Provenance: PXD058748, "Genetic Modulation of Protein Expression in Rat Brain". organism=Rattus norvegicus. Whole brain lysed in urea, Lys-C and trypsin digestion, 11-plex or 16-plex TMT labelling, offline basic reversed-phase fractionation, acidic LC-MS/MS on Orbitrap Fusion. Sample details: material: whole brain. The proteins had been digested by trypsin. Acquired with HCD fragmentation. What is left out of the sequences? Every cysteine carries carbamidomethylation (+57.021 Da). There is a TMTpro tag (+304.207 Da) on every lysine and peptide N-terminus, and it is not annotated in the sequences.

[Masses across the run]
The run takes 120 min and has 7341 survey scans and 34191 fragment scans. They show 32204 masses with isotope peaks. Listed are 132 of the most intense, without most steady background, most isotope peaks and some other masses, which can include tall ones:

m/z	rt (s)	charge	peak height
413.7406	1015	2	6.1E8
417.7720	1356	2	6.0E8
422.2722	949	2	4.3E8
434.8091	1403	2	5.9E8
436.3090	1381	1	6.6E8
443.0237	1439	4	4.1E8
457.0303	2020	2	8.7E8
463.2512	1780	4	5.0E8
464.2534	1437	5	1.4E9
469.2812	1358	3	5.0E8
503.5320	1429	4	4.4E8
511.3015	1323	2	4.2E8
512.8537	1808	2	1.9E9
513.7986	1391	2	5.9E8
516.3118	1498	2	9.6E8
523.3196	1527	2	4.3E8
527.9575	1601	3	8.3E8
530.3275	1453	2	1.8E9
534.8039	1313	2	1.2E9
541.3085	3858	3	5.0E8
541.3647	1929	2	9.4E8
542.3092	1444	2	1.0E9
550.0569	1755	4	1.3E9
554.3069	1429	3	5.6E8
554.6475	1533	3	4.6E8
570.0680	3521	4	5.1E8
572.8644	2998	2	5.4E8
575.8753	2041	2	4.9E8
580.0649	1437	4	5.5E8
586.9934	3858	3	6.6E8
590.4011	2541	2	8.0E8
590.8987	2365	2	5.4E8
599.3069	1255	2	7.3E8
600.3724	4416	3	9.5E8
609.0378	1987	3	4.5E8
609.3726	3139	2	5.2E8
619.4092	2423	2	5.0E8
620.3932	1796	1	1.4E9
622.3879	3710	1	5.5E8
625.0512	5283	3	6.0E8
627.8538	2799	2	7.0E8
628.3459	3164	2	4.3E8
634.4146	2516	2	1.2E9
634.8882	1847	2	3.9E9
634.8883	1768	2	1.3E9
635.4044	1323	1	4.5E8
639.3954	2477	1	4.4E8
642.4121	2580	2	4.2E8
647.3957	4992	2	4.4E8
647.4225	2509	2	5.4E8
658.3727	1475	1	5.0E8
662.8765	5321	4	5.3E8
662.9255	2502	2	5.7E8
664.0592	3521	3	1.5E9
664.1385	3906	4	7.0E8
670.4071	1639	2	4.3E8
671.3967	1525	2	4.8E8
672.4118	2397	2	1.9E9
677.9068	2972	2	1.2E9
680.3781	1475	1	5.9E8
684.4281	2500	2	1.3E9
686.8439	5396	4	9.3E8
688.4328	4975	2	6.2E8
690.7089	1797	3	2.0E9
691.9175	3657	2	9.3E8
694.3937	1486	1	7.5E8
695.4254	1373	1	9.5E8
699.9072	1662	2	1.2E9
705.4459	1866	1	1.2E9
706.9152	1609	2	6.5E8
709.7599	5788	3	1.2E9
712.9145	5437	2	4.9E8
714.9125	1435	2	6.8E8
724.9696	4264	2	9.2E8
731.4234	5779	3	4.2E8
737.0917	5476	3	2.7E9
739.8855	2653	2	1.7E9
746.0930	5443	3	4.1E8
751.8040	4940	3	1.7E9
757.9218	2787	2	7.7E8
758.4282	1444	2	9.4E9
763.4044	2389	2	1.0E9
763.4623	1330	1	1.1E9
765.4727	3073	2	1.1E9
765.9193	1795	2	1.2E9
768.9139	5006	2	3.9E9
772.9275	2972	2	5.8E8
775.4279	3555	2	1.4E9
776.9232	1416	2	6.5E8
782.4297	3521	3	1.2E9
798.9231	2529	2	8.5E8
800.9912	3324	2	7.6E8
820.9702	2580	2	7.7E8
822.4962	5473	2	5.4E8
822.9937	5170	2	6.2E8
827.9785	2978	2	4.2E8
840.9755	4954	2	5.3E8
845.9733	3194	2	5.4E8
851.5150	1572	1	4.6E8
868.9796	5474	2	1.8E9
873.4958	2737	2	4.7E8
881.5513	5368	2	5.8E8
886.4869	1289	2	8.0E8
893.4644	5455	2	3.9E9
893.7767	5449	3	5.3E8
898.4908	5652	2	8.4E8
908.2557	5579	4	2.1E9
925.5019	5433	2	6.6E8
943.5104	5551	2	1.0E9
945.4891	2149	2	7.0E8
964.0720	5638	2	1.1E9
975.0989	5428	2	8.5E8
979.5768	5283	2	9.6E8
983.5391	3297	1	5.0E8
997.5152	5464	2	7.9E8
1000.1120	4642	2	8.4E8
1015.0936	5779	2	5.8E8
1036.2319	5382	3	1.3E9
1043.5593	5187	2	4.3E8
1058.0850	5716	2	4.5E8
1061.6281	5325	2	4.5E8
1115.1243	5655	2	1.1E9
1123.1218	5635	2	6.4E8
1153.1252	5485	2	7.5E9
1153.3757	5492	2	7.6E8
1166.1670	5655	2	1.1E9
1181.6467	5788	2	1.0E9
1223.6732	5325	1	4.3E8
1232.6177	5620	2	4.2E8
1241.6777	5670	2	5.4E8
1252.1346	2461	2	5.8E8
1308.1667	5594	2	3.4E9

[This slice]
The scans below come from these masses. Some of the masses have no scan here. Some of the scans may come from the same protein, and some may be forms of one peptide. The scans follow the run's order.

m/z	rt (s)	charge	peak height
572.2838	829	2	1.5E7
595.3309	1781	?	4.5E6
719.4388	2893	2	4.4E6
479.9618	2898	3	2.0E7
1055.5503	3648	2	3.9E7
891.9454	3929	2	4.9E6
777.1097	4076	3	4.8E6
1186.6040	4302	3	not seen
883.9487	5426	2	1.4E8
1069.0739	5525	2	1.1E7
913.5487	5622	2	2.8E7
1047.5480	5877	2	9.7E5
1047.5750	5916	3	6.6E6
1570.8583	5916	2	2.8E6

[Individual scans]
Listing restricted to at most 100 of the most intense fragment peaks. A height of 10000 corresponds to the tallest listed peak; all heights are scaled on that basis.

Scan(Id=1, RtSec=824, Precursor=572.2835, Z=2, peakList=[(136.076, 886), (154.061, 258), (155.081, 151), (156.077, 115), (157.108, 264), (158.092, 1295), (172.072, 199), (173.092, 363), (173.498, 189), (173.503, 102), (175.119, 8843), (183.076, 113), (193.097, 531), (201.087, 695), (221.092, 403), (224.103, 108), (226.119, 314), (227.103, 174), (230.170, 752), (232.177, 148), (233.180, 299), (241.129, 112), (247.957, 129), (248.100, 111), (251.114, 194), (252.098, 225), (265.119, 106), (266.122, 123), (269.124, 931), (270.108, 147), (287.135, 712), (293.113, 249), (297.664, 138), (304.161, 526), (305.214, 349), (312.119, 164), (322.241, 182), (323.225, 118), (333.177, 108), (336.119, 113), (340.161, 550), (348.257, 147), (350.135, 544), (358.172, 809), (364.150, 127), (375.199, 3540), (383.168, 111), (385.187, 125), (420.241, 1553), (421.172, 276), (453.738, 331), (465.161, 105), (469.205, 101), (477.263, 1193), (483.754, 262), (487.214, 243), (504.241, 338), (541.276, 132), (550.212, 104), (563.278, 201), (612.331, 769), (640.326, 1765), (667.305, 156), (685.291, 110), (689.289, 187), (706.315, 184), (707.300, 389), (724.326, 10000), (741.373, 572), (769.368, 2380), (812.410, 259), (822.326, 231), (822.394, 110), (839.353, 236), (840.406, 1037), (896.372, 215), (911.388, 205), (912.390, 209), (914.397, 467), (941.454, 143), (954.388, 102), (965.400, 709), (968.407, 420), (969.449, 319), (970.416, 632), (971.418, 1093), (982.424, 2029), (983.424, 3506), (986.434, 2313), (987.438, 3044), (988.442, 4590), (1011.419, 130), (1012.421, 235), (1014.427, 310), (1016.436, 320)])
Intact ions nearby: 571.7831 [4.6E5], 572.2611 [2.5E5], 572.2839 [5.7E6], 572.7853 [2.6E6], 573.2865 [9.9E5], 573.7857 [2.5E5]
Peaks accounted for: 175.119 y1+, 304.161 y2+, 375.199 y3+, 504.241 y4+, 667.305 y5+, 724.326 y6+, 420.241 b1+, 477.263 b2+, 640.326 b3+, 769.368 b4+, 840.406 b5+, 969.449 b6+, 157.108 y1-H2O+, 158.092 y1-NH3+, 287.135 y2-NH3+, 358.172 y3-NH3+, 487.214 y4-NH3+, 706.315 y6-H2O+, 707.300 y6-NH3+, 822.394 b5-H2O+, 612.331 a3+, 741.373 a4+, 812.410 a5+, 941.454 a6+, 563.278 precursor-H2O++, 173.092 int(EA-CO), 183.076 int(EA-H2O), 193.097 int(GY-CO), 201.087 int(EA), 221.092 int(GY), 265.119 int(YE-CO), 293.113 int(YE), 350.135 int(GYE), 364.150 int(YEA), 421.172 int(GYEA), 136.076 immonium Y, 305.214 cleaved tag
Interpretation: DGYEAER
Confidence: 0.99
Alternative assignments: none

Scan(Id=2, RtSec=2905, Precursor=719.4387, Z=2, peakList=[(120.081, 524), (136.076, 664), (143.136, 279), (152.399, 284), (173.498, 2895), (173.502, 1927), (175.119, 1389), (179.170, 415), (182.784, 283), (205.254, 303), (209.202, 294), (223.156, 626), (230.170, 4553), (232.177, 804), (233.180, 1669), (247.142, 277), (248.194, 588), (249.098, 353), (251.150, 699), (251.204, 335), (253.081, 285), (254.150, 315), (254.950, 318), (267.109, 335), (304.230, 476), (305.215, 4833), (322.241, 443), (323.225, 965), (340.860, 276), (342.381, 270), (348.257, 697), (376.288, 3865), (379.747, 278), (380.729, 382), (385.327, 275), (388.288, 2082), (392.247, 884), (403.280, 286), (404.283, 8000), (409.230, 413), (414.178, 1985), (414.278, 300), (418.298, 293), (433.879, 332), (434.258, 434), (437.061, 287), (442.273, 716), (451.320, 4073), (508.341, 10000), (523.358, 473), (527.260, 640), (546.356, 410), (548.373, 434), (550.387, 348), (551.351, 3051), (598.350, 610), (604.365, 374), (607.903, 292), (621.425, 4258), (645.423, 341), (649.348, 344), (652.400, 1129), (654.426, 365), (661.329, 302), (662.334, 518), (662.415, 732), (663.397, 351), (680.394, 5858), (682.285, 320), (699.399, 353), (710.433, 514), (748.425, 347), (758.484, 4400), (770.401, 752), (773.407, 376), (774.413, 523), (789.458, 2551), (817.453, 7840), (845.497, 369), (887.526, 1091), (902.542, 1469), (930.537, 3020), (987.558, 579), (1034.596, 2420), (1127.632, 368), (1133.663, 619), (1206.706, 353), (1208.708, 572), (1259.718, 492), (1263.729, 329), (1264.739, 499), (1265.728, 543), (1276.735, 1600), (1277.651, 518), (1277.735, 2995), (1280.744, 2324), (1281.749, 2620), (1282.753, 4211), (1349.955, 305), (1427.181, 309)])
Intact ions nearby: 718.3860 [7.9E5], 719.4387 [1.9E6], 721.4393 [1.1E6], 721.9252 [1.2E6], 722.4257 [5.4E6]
Peaks accounted for: 451.320 y1+, 508.341 y2+, 621.425 y3+, 758.484 y4+, 379.747 y4++, 887.526 y5+, 1034.596 y6+, 404.283 b1+, 551.351 b2+, 680.394 b3+, 817.453 b4+, 409.230 b4++, 930.537 b5+, 987.558 b6+, 376.288 a1+, 523.358 a2+, 652.400 a3+, 789.458 a4+, 902.542 a5+, 710.433 precursor-H2O++, 223.156 int(HI-CO), 249.098 int(EH-H2O), 251.150 int(HI), 267.109 int(EH), 414.178 int(FEH), 527.260 int(FEHI), 120.081 immonium F, 305.215 cleaved tag
Interpretation: VFEHIGK
Confidence: 0.99
Alternative assignments: none

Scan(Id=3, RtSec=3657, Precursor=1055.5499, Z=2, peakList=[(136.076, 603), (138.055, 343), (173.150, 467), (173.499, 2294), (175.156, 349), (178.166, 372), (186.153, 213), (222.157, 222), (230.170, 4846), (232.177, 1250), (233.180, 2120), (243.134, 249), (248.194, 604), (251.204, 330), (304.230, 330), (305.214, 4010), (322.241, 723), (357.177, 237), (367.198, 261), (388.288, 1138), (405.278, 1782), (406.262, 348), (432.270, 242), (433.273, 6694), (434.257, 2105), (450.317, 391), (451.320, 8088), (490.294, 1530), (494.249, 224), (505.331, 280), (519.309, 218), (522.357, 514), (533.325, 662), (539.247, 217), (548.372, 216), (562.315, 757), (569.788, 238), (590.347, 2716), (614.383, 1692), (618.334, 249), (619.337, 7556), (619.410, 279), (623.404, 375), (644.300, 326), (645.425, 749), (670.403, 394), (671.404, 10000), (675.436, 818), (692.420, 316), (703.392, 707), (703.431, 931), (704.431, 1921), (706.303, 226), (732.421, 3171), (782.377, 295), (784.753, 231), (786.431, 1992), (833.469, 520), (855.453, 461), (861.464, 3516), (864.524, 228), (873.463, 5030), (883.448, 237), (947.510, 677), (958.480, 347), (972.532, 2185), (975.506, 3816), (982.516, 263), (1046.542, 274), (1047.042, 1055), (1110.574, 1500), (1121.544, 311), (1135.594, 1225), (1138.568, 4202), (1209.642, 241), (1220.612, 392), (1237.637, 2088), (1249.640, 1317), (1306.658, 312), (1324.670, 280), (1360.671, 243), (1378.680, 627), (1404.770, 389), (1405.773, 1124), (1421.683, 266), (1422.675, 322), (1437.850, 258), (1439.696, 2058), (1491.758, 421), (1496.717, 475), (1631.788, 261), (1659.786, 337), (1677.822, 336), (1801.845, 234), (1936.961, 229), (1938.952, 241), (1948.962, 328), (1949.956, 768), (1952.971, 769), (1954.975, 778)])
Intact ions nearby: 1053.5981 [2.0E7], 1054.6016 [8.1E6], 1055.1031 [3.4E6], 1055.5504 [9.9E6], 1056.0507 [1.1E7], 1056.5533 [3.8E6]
Peaks accounted for: 451.320 y1+, 614.383 y2+, 671.404 y3+, 786.431 y4+, 873.463 y5+, 972.532 y6+, 1135.594 y7+, 1249.640 y8+, 1378.680 y9+, 1491.758 y10+, 1677.822 y12+, 433.273 b1+, 490.294 b2+, 619.337 b3+, 732.421 b4+, 861.464 b5+, 975.506 b6+, 1138.568 b7+, 1237.637 b8+, 1324.670 b9+, 1439.696 b10+, 1496.717 b11+, 1659.786 b12+, 855.453 y5-H2O+, 1360.671 y9-H2O+, 958.480 b6-NH3+, 1121.544 b7-NH3+, 1220.612 b8-NH3+, 1306.658 b9-H2O+, 1421.683 b10-H2O+, 1422.675 b10-NH3+, 405.278 a1+, 704.431 a4+, 833.469 a5+, 947.510 a6+, 1110.574 a7+, 1209.642 a8+, 1631.788 a12+, 1046.542 precursor-H2O++, 1047.042 precursor-NH3++, 243.134 int(EL), 357.177 int(LEN), 136.076 immonium Y, 305.214 cleaved tag
Interpretation: QGELENYVSDGYK
Confidence: 0.99
Alternative assignments: none

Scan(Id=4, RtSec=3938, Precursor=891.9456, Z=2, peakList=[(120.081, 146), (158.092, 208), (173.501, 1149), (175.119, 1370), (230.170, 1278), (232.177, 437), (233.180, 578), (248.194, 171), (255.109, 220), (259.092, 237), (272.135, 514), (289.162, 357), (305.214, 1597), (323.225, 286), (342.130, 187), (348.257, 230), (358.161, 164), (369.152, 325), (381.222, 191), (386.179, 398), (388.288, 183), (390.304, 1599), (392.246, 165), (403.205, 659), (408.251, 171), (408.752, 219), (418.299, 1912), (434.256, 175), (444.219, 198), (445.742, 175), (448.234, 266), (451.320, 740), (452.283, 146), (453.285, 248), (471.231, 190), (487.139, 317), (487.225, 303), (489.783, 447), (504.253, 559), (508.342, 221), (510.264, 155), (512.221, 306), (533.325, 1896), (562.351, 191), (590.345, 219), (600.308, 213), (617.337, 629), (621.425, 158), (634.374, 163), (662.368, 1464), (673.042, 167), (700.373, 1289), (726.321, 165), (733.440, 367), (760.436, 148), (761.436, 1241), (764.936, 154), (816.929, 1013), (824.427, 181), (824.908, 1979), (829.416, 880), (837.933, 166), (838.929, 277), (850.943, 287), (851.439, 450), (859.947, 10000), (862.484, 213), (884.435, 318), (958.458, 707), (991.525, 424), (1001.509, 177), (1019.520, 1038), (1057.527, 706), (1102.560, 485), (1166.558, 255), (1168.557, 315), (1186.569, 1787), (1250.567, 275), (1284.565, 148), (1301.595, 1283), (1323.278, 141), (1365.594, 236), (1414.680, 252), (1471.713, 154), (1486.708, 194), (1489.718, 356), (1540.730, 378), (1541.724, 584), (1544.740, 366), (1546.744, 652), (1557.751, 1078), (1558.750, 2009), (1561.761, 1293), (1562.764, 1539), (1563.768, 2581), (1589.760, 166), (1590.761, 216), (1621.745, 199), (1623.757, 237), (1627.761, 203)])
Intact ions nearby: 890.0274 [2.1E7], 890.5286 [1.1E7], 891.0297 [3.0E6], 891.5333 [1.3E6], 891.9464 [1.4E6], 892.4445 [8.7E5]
Peaks accounted for: 175.119 y1+, 289.162 y2+, 403.205 y3+, 504.253 y4+, 617.337 y5+, 1250.567 y10+, 1365.594 y11+, 418.299 b1+, 533.325 b2+, 662.368 b3+, 761.436 b4+, 1019.520 b6+, 1166.558 b7+, 158.092 y1-NH3+, 272.135 y2-NH3+, 386.179 y3-NH3+, 487.225 y4-NH3+, 600.308 y5-NH3+, 700.373 y6-CH4SO+, 829.416 y7-CH4SO+, 958.458 y8-CH4SO+, 1057.527 y9-CH4SO+, 1186.569 y10-CH4SO+, 1301.595 y11-CH4SO+, 1001.509 b6-H2O+, 1102.560 b7-CH4SO+, 1590.761 b11-H2O+, 390.304 a1+, 634.374 a3+, 733.440 a4+, 991.525 a6+, 859.947 precursor-CH4SO++, 358.161 int(EVE), 305.214 cleaved tag
Interpretation: IDEVEEM[Oxidation]LTNNR
Confidence: 0.99
Alternative assignments: none

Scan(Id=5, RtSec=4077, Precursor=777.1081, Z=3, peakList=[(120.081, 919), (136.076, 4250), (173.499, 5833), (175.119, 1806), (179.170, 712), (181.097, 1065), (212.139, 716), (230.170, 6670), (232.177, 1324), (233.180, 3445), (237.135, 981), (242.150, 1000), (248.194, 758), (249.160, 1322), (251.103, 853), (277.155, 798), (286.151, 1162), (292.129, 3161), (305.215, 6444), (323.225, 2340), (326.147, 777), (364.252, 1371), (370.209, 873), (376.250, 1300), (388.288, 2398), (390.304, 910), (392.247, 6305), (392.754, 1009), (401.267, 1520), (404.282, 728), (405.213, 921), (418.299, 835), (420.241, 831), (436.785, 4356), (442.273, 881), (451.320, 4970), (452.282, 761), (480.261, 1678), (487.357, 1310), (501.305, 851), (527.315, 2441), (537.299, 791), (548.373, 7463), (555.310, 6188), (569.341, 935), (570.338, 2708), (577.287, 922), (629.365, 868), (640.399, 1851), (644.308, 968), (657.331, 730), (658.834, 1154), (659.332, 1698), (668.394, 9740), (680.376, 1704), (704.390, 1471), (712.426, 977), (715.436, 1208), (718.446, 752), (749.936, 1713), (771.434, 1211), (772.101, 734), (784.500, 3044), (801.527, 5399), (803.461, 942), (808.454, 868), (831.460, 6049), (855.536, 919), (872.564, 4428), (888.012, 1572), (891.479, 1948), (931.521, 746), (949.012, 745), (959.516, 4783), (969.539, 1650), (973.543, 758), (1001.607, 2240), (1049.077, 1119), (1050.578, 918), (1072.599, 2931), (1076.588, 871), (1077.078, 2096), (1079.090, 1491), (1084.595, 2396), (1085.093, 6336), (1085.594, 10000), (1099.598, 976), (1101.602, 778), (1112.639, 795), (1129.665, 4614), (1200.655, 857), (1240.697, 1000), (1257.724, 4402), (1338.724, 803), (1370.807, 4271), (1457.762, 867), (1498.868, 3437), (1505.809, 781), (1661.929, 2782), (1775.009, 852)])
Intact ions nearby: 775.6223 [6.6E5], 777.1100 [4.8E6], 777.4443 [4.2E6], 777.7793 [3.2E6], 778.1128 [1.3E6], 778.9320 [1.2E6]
Peaks accounted for: 451.320 y1+, 548.373 y2+, 801.527 y4+, 401.267 y4++, 872.564 y5+, 436.785 y5++, 1001.607 y6+, 501.305 y6++, 1129.665 y7+, 1257.724 y8+, 629.365 y8++, 1370.807 y9+, 1498.868 y10+, 749.936 y10++, 1661.929 y11+, 1775.009 y12+, 888.012 y12++, 969.539 y13++, 392.247 b1+, 555.310 b2+, 668.394 b3+, 831.460 b4+, 959.516 b5+, 1072.599 b6+, 1200.655 b7+, 1457.762 b9+, 891.479 b12++, 784.500 y4-NH3+, 392.754 y4-NH3++, 855.536 y5-NH3+, 1112.639 y7-NH3+, 1240.697 y8-NH3+, 537.299 b2-H2O+, 364.252 a1+, 527.315 a2+, 640.399 a3+, 803.461 a4+, 931.521 a5+, 771.434 precursor-NH3+++, 242.150 int(QL), 249.160 int(YL-CO), 277.155 int(YL), 292.129 int(YQ), 370.209 int(QLQ), 405.213 int(LYQ), 136.076 immonium Y, 305.215 cleaved tag
Interpretation: SYLYQLQQEAPRPK
Confidence: 0.99
Alternative assignments: none

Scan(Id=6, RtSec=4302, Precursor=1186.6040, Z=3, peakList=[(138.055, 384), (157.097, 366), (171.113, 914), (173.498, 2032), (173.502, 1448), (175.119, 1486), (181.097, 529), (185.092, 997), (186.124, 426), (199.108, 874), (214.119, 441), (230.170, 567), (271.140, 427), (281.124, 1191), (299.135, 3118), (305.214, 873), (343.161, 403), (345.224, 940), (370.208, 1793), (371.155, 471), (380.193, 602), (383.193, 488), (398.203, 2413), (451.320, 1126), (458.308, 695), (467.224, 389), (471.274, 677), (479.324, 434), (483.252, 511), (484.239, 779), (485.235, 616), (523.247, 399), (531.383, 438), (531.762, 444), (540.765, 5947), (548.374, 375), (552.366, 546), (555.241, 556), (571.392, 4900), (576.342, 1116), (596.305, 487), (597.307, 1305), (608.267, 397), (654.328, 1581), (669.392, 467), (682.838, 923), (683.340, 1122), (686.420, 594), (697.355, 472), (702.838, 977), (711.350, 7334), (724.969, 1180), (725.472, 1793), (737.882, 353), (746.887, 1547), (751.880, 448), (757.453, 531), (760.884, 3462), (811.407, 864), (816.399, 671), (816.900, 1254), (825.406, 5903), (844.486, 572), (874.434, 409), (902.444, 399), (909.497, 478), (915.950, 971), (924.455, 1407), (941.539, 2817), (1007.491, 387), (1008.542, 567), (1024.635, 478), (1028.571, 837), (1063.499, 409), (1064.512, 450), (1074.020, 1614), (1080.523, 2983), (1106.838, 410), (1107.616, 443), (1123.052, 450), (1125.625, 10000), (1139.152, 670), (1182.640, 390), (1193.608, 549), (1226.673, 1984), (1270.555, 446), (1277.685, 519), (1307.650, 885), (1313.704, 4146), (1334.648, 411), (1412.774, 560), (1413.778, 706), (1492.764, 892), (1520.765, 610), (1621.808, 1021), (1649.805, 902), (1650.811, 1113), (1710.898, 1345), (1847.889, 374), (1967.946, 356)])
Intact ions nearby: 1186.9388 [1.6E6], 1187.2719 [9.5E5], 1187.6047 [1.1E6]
Peaks accounted for: 175.119 y1+, 345.224 y3+, 458.308 y4+, 571.392 y5+, 686.420 y6+, 757.453 y7+, 844.486 y8+, 941.539 y9+, 471.274 y9++, 1028.571 y10+, 1125.625 y11+, 1226.673 y12+, 1313.704 y13+, 1412.774 y14+, 1710.898 y17+, 576.342 b2+, 483.252 b6++, 1080.523 b7+, 540.765 b7++, 1193.608 b8+, 597.307 b8++, 1307.650 b9+, 654.328 b9++, 682.838 b10++, 711.350 b11++, 1520.765 b12+, 760.884 b12++, 1649.805 b13+, 825.406 b13++, 1847.889 b15+, 924.455 b15++, 1123.052 b19++, 669.392 y6-NH3+, 1107.616 y11-H2O+, 1063.499 b7-NH3+, 531.762 b7-H2O++, 702.838 b11-NH3++, 751.880 b12-H2O++, 816.399 b13-H2O++, 816.900 b13-NH3++, 915.950 b15-NH3++, 1007.491 b17-H2O++, 1064.512 b18-H2O++, 1492.764 a12+, 1621.808 a13+, 157.097 int(GV), 171.113 int(LG), 181.097 int(PT-H2O), 185.092 int(PS), 186.124 int(NV-CO), 199.108 int(PT), 214.119 int(NV), 281.124 int(PSN-H2O), 299.135 int(PSN), 343.161 int(NDI), 371.155 int(PSAD), 383.193 int(GVEP), 398.203 int(PSNV), 484.239 int(PSADL), 485.235 int(PSNVS), 555.241 int(PSPSAD), 596.305 int(PTPSNV), 305.214 cleaved tag, 683.340 b10++ 13C, 1413.778 y14+ 13C, 1650.811 b13+ 13C
Interpretation: RDTSSNDINGGVEPTPSNVSTPSPSADLLGLR
Confidence: 0.99
Alternative assignments: none

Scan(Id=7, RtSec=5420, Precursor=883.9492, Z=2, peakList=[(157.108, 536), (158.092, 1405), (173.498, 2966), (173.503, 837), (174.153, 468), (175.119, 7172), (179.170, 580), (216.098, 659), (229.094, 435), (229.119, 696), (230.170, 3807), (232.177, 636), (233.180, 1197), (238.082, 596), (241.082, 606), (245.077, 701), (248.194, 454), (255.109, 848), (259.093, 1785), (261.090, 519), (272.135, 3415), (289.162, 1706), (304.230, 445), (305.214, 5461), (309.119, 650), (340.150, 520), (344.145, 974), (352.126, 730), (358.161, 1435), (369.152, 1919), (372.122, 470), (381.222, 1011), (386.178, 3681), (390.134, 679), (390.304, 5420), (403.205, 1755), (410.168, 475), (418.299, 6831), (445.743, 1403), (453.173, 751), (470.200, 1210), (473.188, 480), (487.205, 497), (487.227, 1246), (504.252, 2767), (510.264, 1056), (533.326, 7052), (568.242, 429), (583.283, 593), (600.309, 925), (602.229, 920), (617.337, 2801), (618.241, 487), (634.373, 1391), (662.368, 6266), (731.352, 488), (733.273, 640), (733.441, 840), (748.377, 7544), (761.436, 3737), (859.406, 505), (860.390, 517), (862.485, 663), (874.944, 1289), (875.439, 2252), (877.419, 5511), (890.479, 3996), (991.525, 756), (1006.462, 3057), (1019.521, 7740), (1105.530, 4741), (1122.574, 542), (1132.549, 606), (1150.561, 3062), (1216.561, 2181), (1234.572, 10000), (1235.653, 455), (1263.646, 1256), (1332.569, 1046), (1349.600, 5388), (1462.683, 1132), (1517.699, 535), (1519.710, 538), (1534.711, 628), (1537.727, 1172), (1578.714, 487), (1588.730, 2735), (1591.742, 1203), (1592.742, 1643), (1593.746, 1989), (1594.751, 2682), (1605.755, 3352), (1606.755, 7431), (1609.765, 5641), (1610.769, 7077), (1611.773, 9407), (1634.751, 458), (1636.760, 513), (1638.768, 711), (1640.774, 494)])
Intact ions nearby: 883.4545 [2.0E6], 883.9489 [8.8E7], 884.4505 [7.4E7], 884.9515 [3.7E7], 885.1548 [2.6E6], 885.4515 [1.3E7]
Against scan 4, the neutral mass is about 15.99 Da lighter. Recurring here: that scan's b3+, b4+, b6+, y1+, y2+, y3+, y4+ and y5+. Shifted by that mass: that scan's b7+ to 1150.561, y10+ to 1234.572, y11+ to 1349.600.
Peaks accounted for: 175.119 y1+, 289.162 y2+, 403.205 y3+, 504.252 y4+, 617.337 y5+, 748.377 y6+, 877.419 y7+, 1006.462 y8+, 1105.530 y9+, 1234.572 y10+, 1349.600 y11+, 418.299 b1+, 533.326 b2+, 662.368 b3+, 761.436 b4+, 890.479 b5+, 1019.521 b6+, 1150.561 b7+, 1263.646 b8+, 157.108 y1-H2O+, 158.092 y1-NH3+, 272.135 y2-NH3+, 386.178 y3-NH3+, 487.227 y4-NH3+, 600.309 y5-NH3+, 731.352 y6-NH3+, 859.406 y7-H2O+, 860.390 y7-NH3+, 1216.561 y10-H2O+, 1332.569 y11-NH3+, 1132.549 b7-H2O+, 390.304 a1+, 634.373 a3+, 733.441 a4+, 862.485 a5+, 991.525 a6+, 1122.574 a7+, 1235.653 a8+, 874.944 precursor-H2O++, 875.439 precursor-NH3++, 216.098 int(TN), 229.094 int(NN), 229.119 int(EV), 241.082 int(EE-H2O), 245.077 int(DE), 259.093 int(EE), 261.090 int(EM), 340.150 int(EVE-H2O), 344.145 int(DEV), 358.161 int(EVE), 372.122 int(EEM-H2O), 390.134 int(EEM), 473.188 int(DEVE), 487.205 int(EVEE), 305.214 cleaved tag
Interpretation: IDEVEEMLTNNR
Confidence: 0.99
Alternative assignments: none

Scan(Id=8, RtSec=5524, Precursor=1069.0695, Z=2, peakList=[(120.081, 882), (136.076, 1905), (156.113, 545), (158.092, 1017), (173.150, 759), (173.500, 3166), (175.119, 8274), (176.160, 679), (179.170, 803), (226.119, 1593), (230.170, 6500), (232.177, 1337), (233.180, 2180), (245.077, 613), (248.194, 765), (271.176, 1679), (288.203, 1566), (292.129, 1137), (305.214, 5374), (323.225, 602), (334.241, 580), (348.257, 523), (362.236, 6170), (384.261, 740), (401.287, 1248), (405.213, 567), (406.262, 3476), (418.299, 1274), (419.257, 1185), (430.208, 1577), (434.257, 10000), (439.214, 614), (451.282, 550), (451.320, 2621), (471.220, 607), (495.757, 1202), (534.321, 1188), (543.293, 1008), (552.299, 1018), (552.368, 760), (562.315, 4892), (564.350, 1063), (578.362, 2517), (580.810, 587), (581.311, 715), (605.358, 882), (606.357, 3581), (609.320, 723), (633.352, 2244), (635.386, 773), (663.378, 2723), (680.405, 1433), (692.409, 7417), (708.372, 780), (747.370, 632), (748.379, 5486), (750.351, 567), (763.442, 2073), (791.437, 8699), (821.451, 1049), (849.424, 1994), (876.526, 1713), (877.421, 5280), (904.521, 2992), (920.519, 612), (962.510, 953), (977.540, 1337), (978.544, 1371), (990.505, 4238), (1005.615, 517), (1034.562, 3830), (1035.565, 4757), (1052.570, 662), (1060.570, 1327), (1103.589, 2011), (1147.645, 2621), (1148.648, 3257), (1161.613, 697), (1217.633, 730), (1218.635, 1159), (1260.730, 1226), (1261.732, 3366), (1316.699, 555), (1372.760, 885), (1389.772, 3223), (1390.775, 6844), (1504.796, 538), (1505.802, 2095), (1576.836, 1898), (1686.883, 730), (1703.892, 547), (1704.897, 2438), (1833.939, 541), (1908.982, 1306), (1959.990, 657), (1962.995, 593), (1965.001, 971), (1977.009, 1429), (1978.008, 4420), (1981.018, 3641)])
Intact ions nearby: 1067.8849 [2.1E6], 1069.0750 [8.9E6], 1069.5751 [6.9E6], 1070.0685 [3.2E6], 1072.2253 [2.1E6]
Peaks accounted for: 175.119 y1+, 288.203 y2+, 401.287 y3+, 564.350 y4+, 635.386 y5+, 692.409 y6+, 821.451 y7+, 920.519 y8+, 977.540 y9+, 1034.562 y10+, 1147.645 y11+, 1260.730 y12+, 1389.772 y13+, 1504.796 y14+, 1703.892 y16+, 434.257 b1+, 562.315 b2+, 633.352 b3+, 748.379 b4+, 877.421 b5+, 990.505 b6+, 1103.589 b7+, 1217.633 b9+, 1316.699 b10+, 158.092 y1-NH3+, 271.176 y2-NH3+, 384.261 y3-NH3+, 406.262 a1+, 534.321 a2+, 605.358 a3+, 849.424 a5+, 962.510 a6+, 1060.570 precursor-NH3++, 245.077 int(DE), 292.129 int(GAY), 405.213 int(GAYI), 136.076 immonium Y, 305.214 cleaved tag, 978.544 y9+ 13C, 1035.565 y10+ 13C, 1148.648 y11+ 13C
Interpretation: EQADELLGGVEGAYILR
Confidence: 0.90
Alternative assignments: none

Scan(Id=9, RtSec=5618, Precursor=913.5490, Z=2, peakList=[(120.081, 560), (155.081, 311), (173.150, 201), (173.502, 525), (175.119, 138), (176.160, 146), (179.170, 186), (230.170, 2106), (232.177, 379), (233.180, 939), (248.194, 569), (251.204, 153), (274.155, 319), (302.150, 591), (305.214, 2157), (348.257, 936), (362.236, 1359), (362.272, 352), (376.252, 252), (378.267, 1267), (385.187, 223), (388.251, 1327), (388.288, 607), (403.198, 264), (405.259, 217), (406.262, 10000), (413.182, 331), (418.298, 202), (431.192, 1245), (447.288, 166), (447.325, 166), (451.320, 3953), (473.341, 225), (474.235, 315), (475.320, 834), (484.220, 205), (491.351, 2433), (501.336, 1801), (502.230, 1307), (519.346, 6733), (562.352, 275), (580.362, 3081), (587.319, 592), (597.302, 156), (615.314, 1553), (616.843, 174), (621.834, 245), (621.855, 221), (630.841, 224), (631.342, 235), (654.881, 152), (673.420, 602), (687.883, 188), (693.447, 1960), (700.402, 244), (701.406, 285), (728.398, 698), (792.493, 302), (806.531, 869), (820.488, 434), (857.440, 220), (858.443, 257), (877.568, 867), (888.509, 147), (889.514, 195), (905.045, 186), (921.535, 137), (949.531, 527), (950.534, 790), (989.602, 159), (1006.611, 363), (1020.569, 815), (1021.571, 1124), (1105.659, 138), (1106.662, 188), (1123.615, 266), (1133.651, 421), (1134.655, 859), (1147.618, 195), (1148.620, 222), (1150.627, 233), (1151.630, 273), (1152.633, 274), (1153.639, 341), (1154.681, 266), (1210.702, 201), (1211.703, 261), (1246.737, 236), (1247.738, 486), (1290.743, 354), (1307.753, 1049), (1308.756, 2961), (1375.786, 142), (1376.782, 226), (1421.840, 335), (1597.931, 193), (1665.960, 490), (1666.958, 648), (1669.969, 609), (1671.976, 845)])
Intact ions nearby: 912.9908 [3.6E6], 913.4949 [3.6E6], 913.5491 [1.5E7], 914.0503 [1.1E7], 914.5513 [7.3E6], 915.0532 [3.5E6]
Peaks accounted for: 451.320 y1+, 580.362 y2+, 693.447 y3+, 806.531 y4+, 877.568 y5+, 1006.611 y6+, 1210.702 y8+, 1307.753 y9+, 406.262 b1+, 519.346 b2+, 673.420 b4+, 820.488 b5+, 949.531 b6+, 1020.569 b7+, 1133.651 b8+, 1246.737 b9+, 1375.786 b10+, 562.352 y2-H2O+, 501.336 b2-H2O+, 378.267 a1+, 491.351 a2+, 792.493 a5+, 921.535 a6+, 1105.659 a8+, 155.081 int(PG), 302.150 int(PGF), 431.192 int(PGFE), 502.230 int(PGFEA), 615.314 int(PGFEAL), 120.081 immonium F, 305.214 cleaved tag, 1106.662 a8+ 13C, 1211.703 y8+ 13C, 1376.782 b10+ 13C
Interpretation: TIPGFEALIEK
Confidence: 0.99
Alternative assignments: none

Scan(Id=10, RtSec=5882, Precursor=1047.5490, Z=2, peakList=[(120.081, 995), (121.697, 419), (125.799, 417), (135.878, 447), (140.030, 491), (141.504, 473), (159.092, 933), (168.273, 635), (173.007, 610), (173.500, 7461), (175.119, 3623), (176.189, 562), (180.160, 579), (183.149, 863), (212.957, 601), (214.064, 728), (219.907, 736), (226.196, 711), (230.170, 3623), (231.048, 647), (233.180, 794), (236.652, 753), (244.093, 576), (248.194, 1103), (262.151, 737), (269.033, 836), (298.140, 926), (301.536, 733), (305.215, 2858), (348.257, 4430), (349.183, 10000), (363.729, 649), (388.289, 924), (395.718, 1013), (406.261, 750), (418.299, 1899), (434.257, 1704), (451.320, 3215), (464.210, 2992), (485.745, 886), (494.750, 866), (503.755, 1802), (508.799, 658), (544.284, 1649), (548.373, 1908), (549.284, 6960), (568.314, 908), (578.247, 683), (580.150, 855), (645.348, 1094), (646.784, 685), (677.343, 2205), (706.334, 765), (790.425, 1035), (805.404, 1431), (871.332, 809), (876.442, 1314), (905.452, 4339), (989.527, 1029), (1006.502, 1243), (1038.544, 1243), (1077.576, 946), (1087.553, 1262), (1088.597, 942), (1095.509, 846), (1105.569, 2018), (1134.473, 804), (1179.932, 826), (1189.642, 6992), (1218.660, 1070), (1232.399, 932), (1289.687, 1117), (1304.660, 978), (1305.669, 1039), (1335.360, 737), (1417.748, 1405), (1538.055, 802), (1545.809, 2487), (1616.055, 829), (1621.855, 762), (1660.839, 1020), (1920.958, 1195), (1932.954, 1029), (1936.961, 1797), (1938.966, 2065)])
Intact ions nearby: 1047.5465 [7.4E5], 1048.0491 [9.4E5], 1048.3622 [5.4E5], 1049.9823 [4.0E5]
Peaks accounted for: 175.119 y1+, 262.151 y2+, 349.183 y3+, 464.210 y4+, 706.334 y6+, 805.404 y7+, 876.442 y8+, 989.527 y9+, 1088.597 y10+, 1189.642 y11+, 1304.660 y12+, 1417.748 y13+, 1545.809 y14+, 1660.839 y15+, 434.257 b1+, 549.284 b2+, 677.343 b3+, 790.425 b4+, 905.452 b5+, 1006.502 b6+, 1105.569 b7+, 1218.660 b8+, 1289.687 b9+, 1087.553 b7-H2O+, 406.261 a1+, 1077.576 a7+, 1038.544 precursor-H2O++, 244.093 int(DQ), 305.215 cleaved tag, 1305.669 y12+ 13C
Interpretation: EDQLDTVLAVLEDSSR
Confidence: 0.99
Alternative assignments: none

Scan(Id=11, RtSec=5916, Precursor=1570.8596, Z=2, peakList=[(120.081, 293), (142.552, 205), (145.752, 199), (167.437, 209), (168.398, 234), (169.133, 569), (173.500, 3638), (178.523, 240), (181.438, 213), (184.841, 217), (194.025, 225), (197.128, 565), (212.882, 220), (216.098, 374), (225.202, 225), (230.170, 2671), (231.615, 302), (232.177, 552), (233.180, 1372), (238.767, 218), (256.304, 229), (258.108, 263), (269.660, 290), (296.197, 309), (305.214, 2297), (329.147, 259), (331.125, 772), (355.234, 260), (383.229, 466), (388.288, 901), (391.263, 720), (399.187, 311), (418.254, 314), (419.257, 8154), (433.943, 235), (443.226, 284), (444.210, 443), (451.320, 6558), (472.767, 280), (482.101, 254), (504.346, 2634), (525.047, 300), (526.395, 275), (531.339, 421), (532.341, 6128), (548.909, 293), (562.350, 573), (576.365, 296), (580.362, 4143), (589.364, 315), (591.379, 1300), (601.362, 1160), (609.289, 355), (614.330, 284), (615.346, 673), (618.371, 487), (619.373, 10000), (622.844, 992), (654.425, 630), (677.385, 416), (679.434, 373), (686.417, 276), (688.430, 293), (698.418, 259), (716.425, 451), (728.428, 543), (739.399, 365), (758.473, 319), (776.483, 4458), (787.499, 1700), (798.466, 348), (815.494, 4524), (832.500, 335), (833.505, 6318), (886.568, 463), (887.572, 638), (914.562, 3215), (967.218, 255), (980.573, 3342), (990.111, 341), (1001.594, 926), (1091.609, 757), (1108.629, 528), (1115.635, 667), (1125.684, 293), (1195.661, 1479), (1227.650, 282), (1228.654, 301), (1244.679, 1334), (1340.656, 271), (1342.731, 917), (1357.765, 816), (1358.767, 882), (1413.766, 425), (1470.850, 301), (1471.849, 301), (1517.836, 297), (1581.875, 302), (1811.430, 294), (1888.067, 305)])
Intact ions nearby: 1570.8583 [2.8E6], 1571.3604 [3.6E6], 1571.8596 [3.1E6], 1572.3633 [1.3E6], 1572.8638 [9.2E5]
Peaks accounted for: 451.320 y1+, 580.362 y2+, 679.434 y3+, 776.483 y4+, 833.505 y5+, 980.573 y6+, 1108.629 y7+, 1195.661 y8+, 1342.731 y9+, 1413.766 y10+, 419.257 b1+, 532.341 b2+, 619.373 b3+, 716.425 b4+, 815.494 b5+, 914.562 b6+, 1001.594 b7+, 1115.635 b8+, 1244.679 b9+, 1357.765 b10+, 1470.850 b11+, 562.350 y2-H2O+, 758.473 y4-H2O+, 1091.609 y7-NH3+, 601.362 b3-H2O+, 698.418 b4-H2O+, 798.466 b5-NH3+, 1227.650 b9-NH3+, 1581.875 b12-H2O+, 391.263 a1+, 504.346 a2+, 591.379 a3+, 688.430 a4+, 787.499 a5+, 886.568 a6+, 169.133 int(PV-CO), 197.128 int(PV), 216.098 int(SQ), 258.108 int(EQ), 296.197 int(PVV), 329.147 int(EQA), 331.125 int(SNE), 383.229 int(SPVV), 444.210 int(SNEL), 120.081 immonium F, 305.214 cleaved tag, 1228.654 b9-NH3+ 13C, 1358.767 b10+ 13C, 1471.849 b11+ 13C
Interpretation: NLSPVVSNELLEQAFSQFGPVEK
Confidence: 0.99
Alternative assignments: none

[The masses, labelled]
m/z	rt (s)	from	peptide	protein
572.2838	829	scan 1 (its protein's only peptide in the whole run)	DGYEAER	Apba1 (rests on one peptide)
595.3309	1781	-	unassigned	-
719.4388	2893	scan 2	VFEHIGK	Cat
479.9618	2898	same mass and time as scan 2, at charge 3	VFEHIGK	Cat
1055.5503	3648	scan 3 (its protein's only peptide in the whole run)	QGELENYVSDGYK	Baiap2 (rests on one peptide)
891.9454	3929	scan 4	IDEVEEM[Oxidation]LTNNR	Ndufs2
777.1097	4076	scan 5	SYLYQLQQEAPRPK	Chn2
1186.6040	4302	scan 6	RDTSSNDINGGVEPTPSNVSTPSPSADLLGLR	Ap2a1
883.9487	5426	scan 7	IDEVEEMLTNNR	Ndufs2
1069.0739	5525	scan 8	EQADELLGGVEGAYILR	Chn2
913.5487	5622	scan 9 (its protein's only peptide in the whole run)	TIPGFEALIEK	Mtmr1 (rests on one peptide)
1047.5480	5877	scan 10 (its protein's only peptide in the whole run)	EDQLDTVLAVLEDSSR	Ints4 (rests on one peptide)
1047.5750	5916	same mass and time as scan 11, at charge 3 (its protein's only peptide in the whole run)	NLSPVVSNELLEQAFSQFGPVEK	Pspc1 (rests on one peptide)
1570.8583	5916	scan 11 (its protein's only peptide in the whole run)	NLSPVVSNELLEQAFSQFGPVEK	Pspc1 (rests on one peptide)

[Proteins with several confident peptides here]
- Scans 5 and 8: 2 peptides of Chimaerin (Chn2, A6K0U4). These scans cover residues 28-41 and 67-83 of its 468 residues.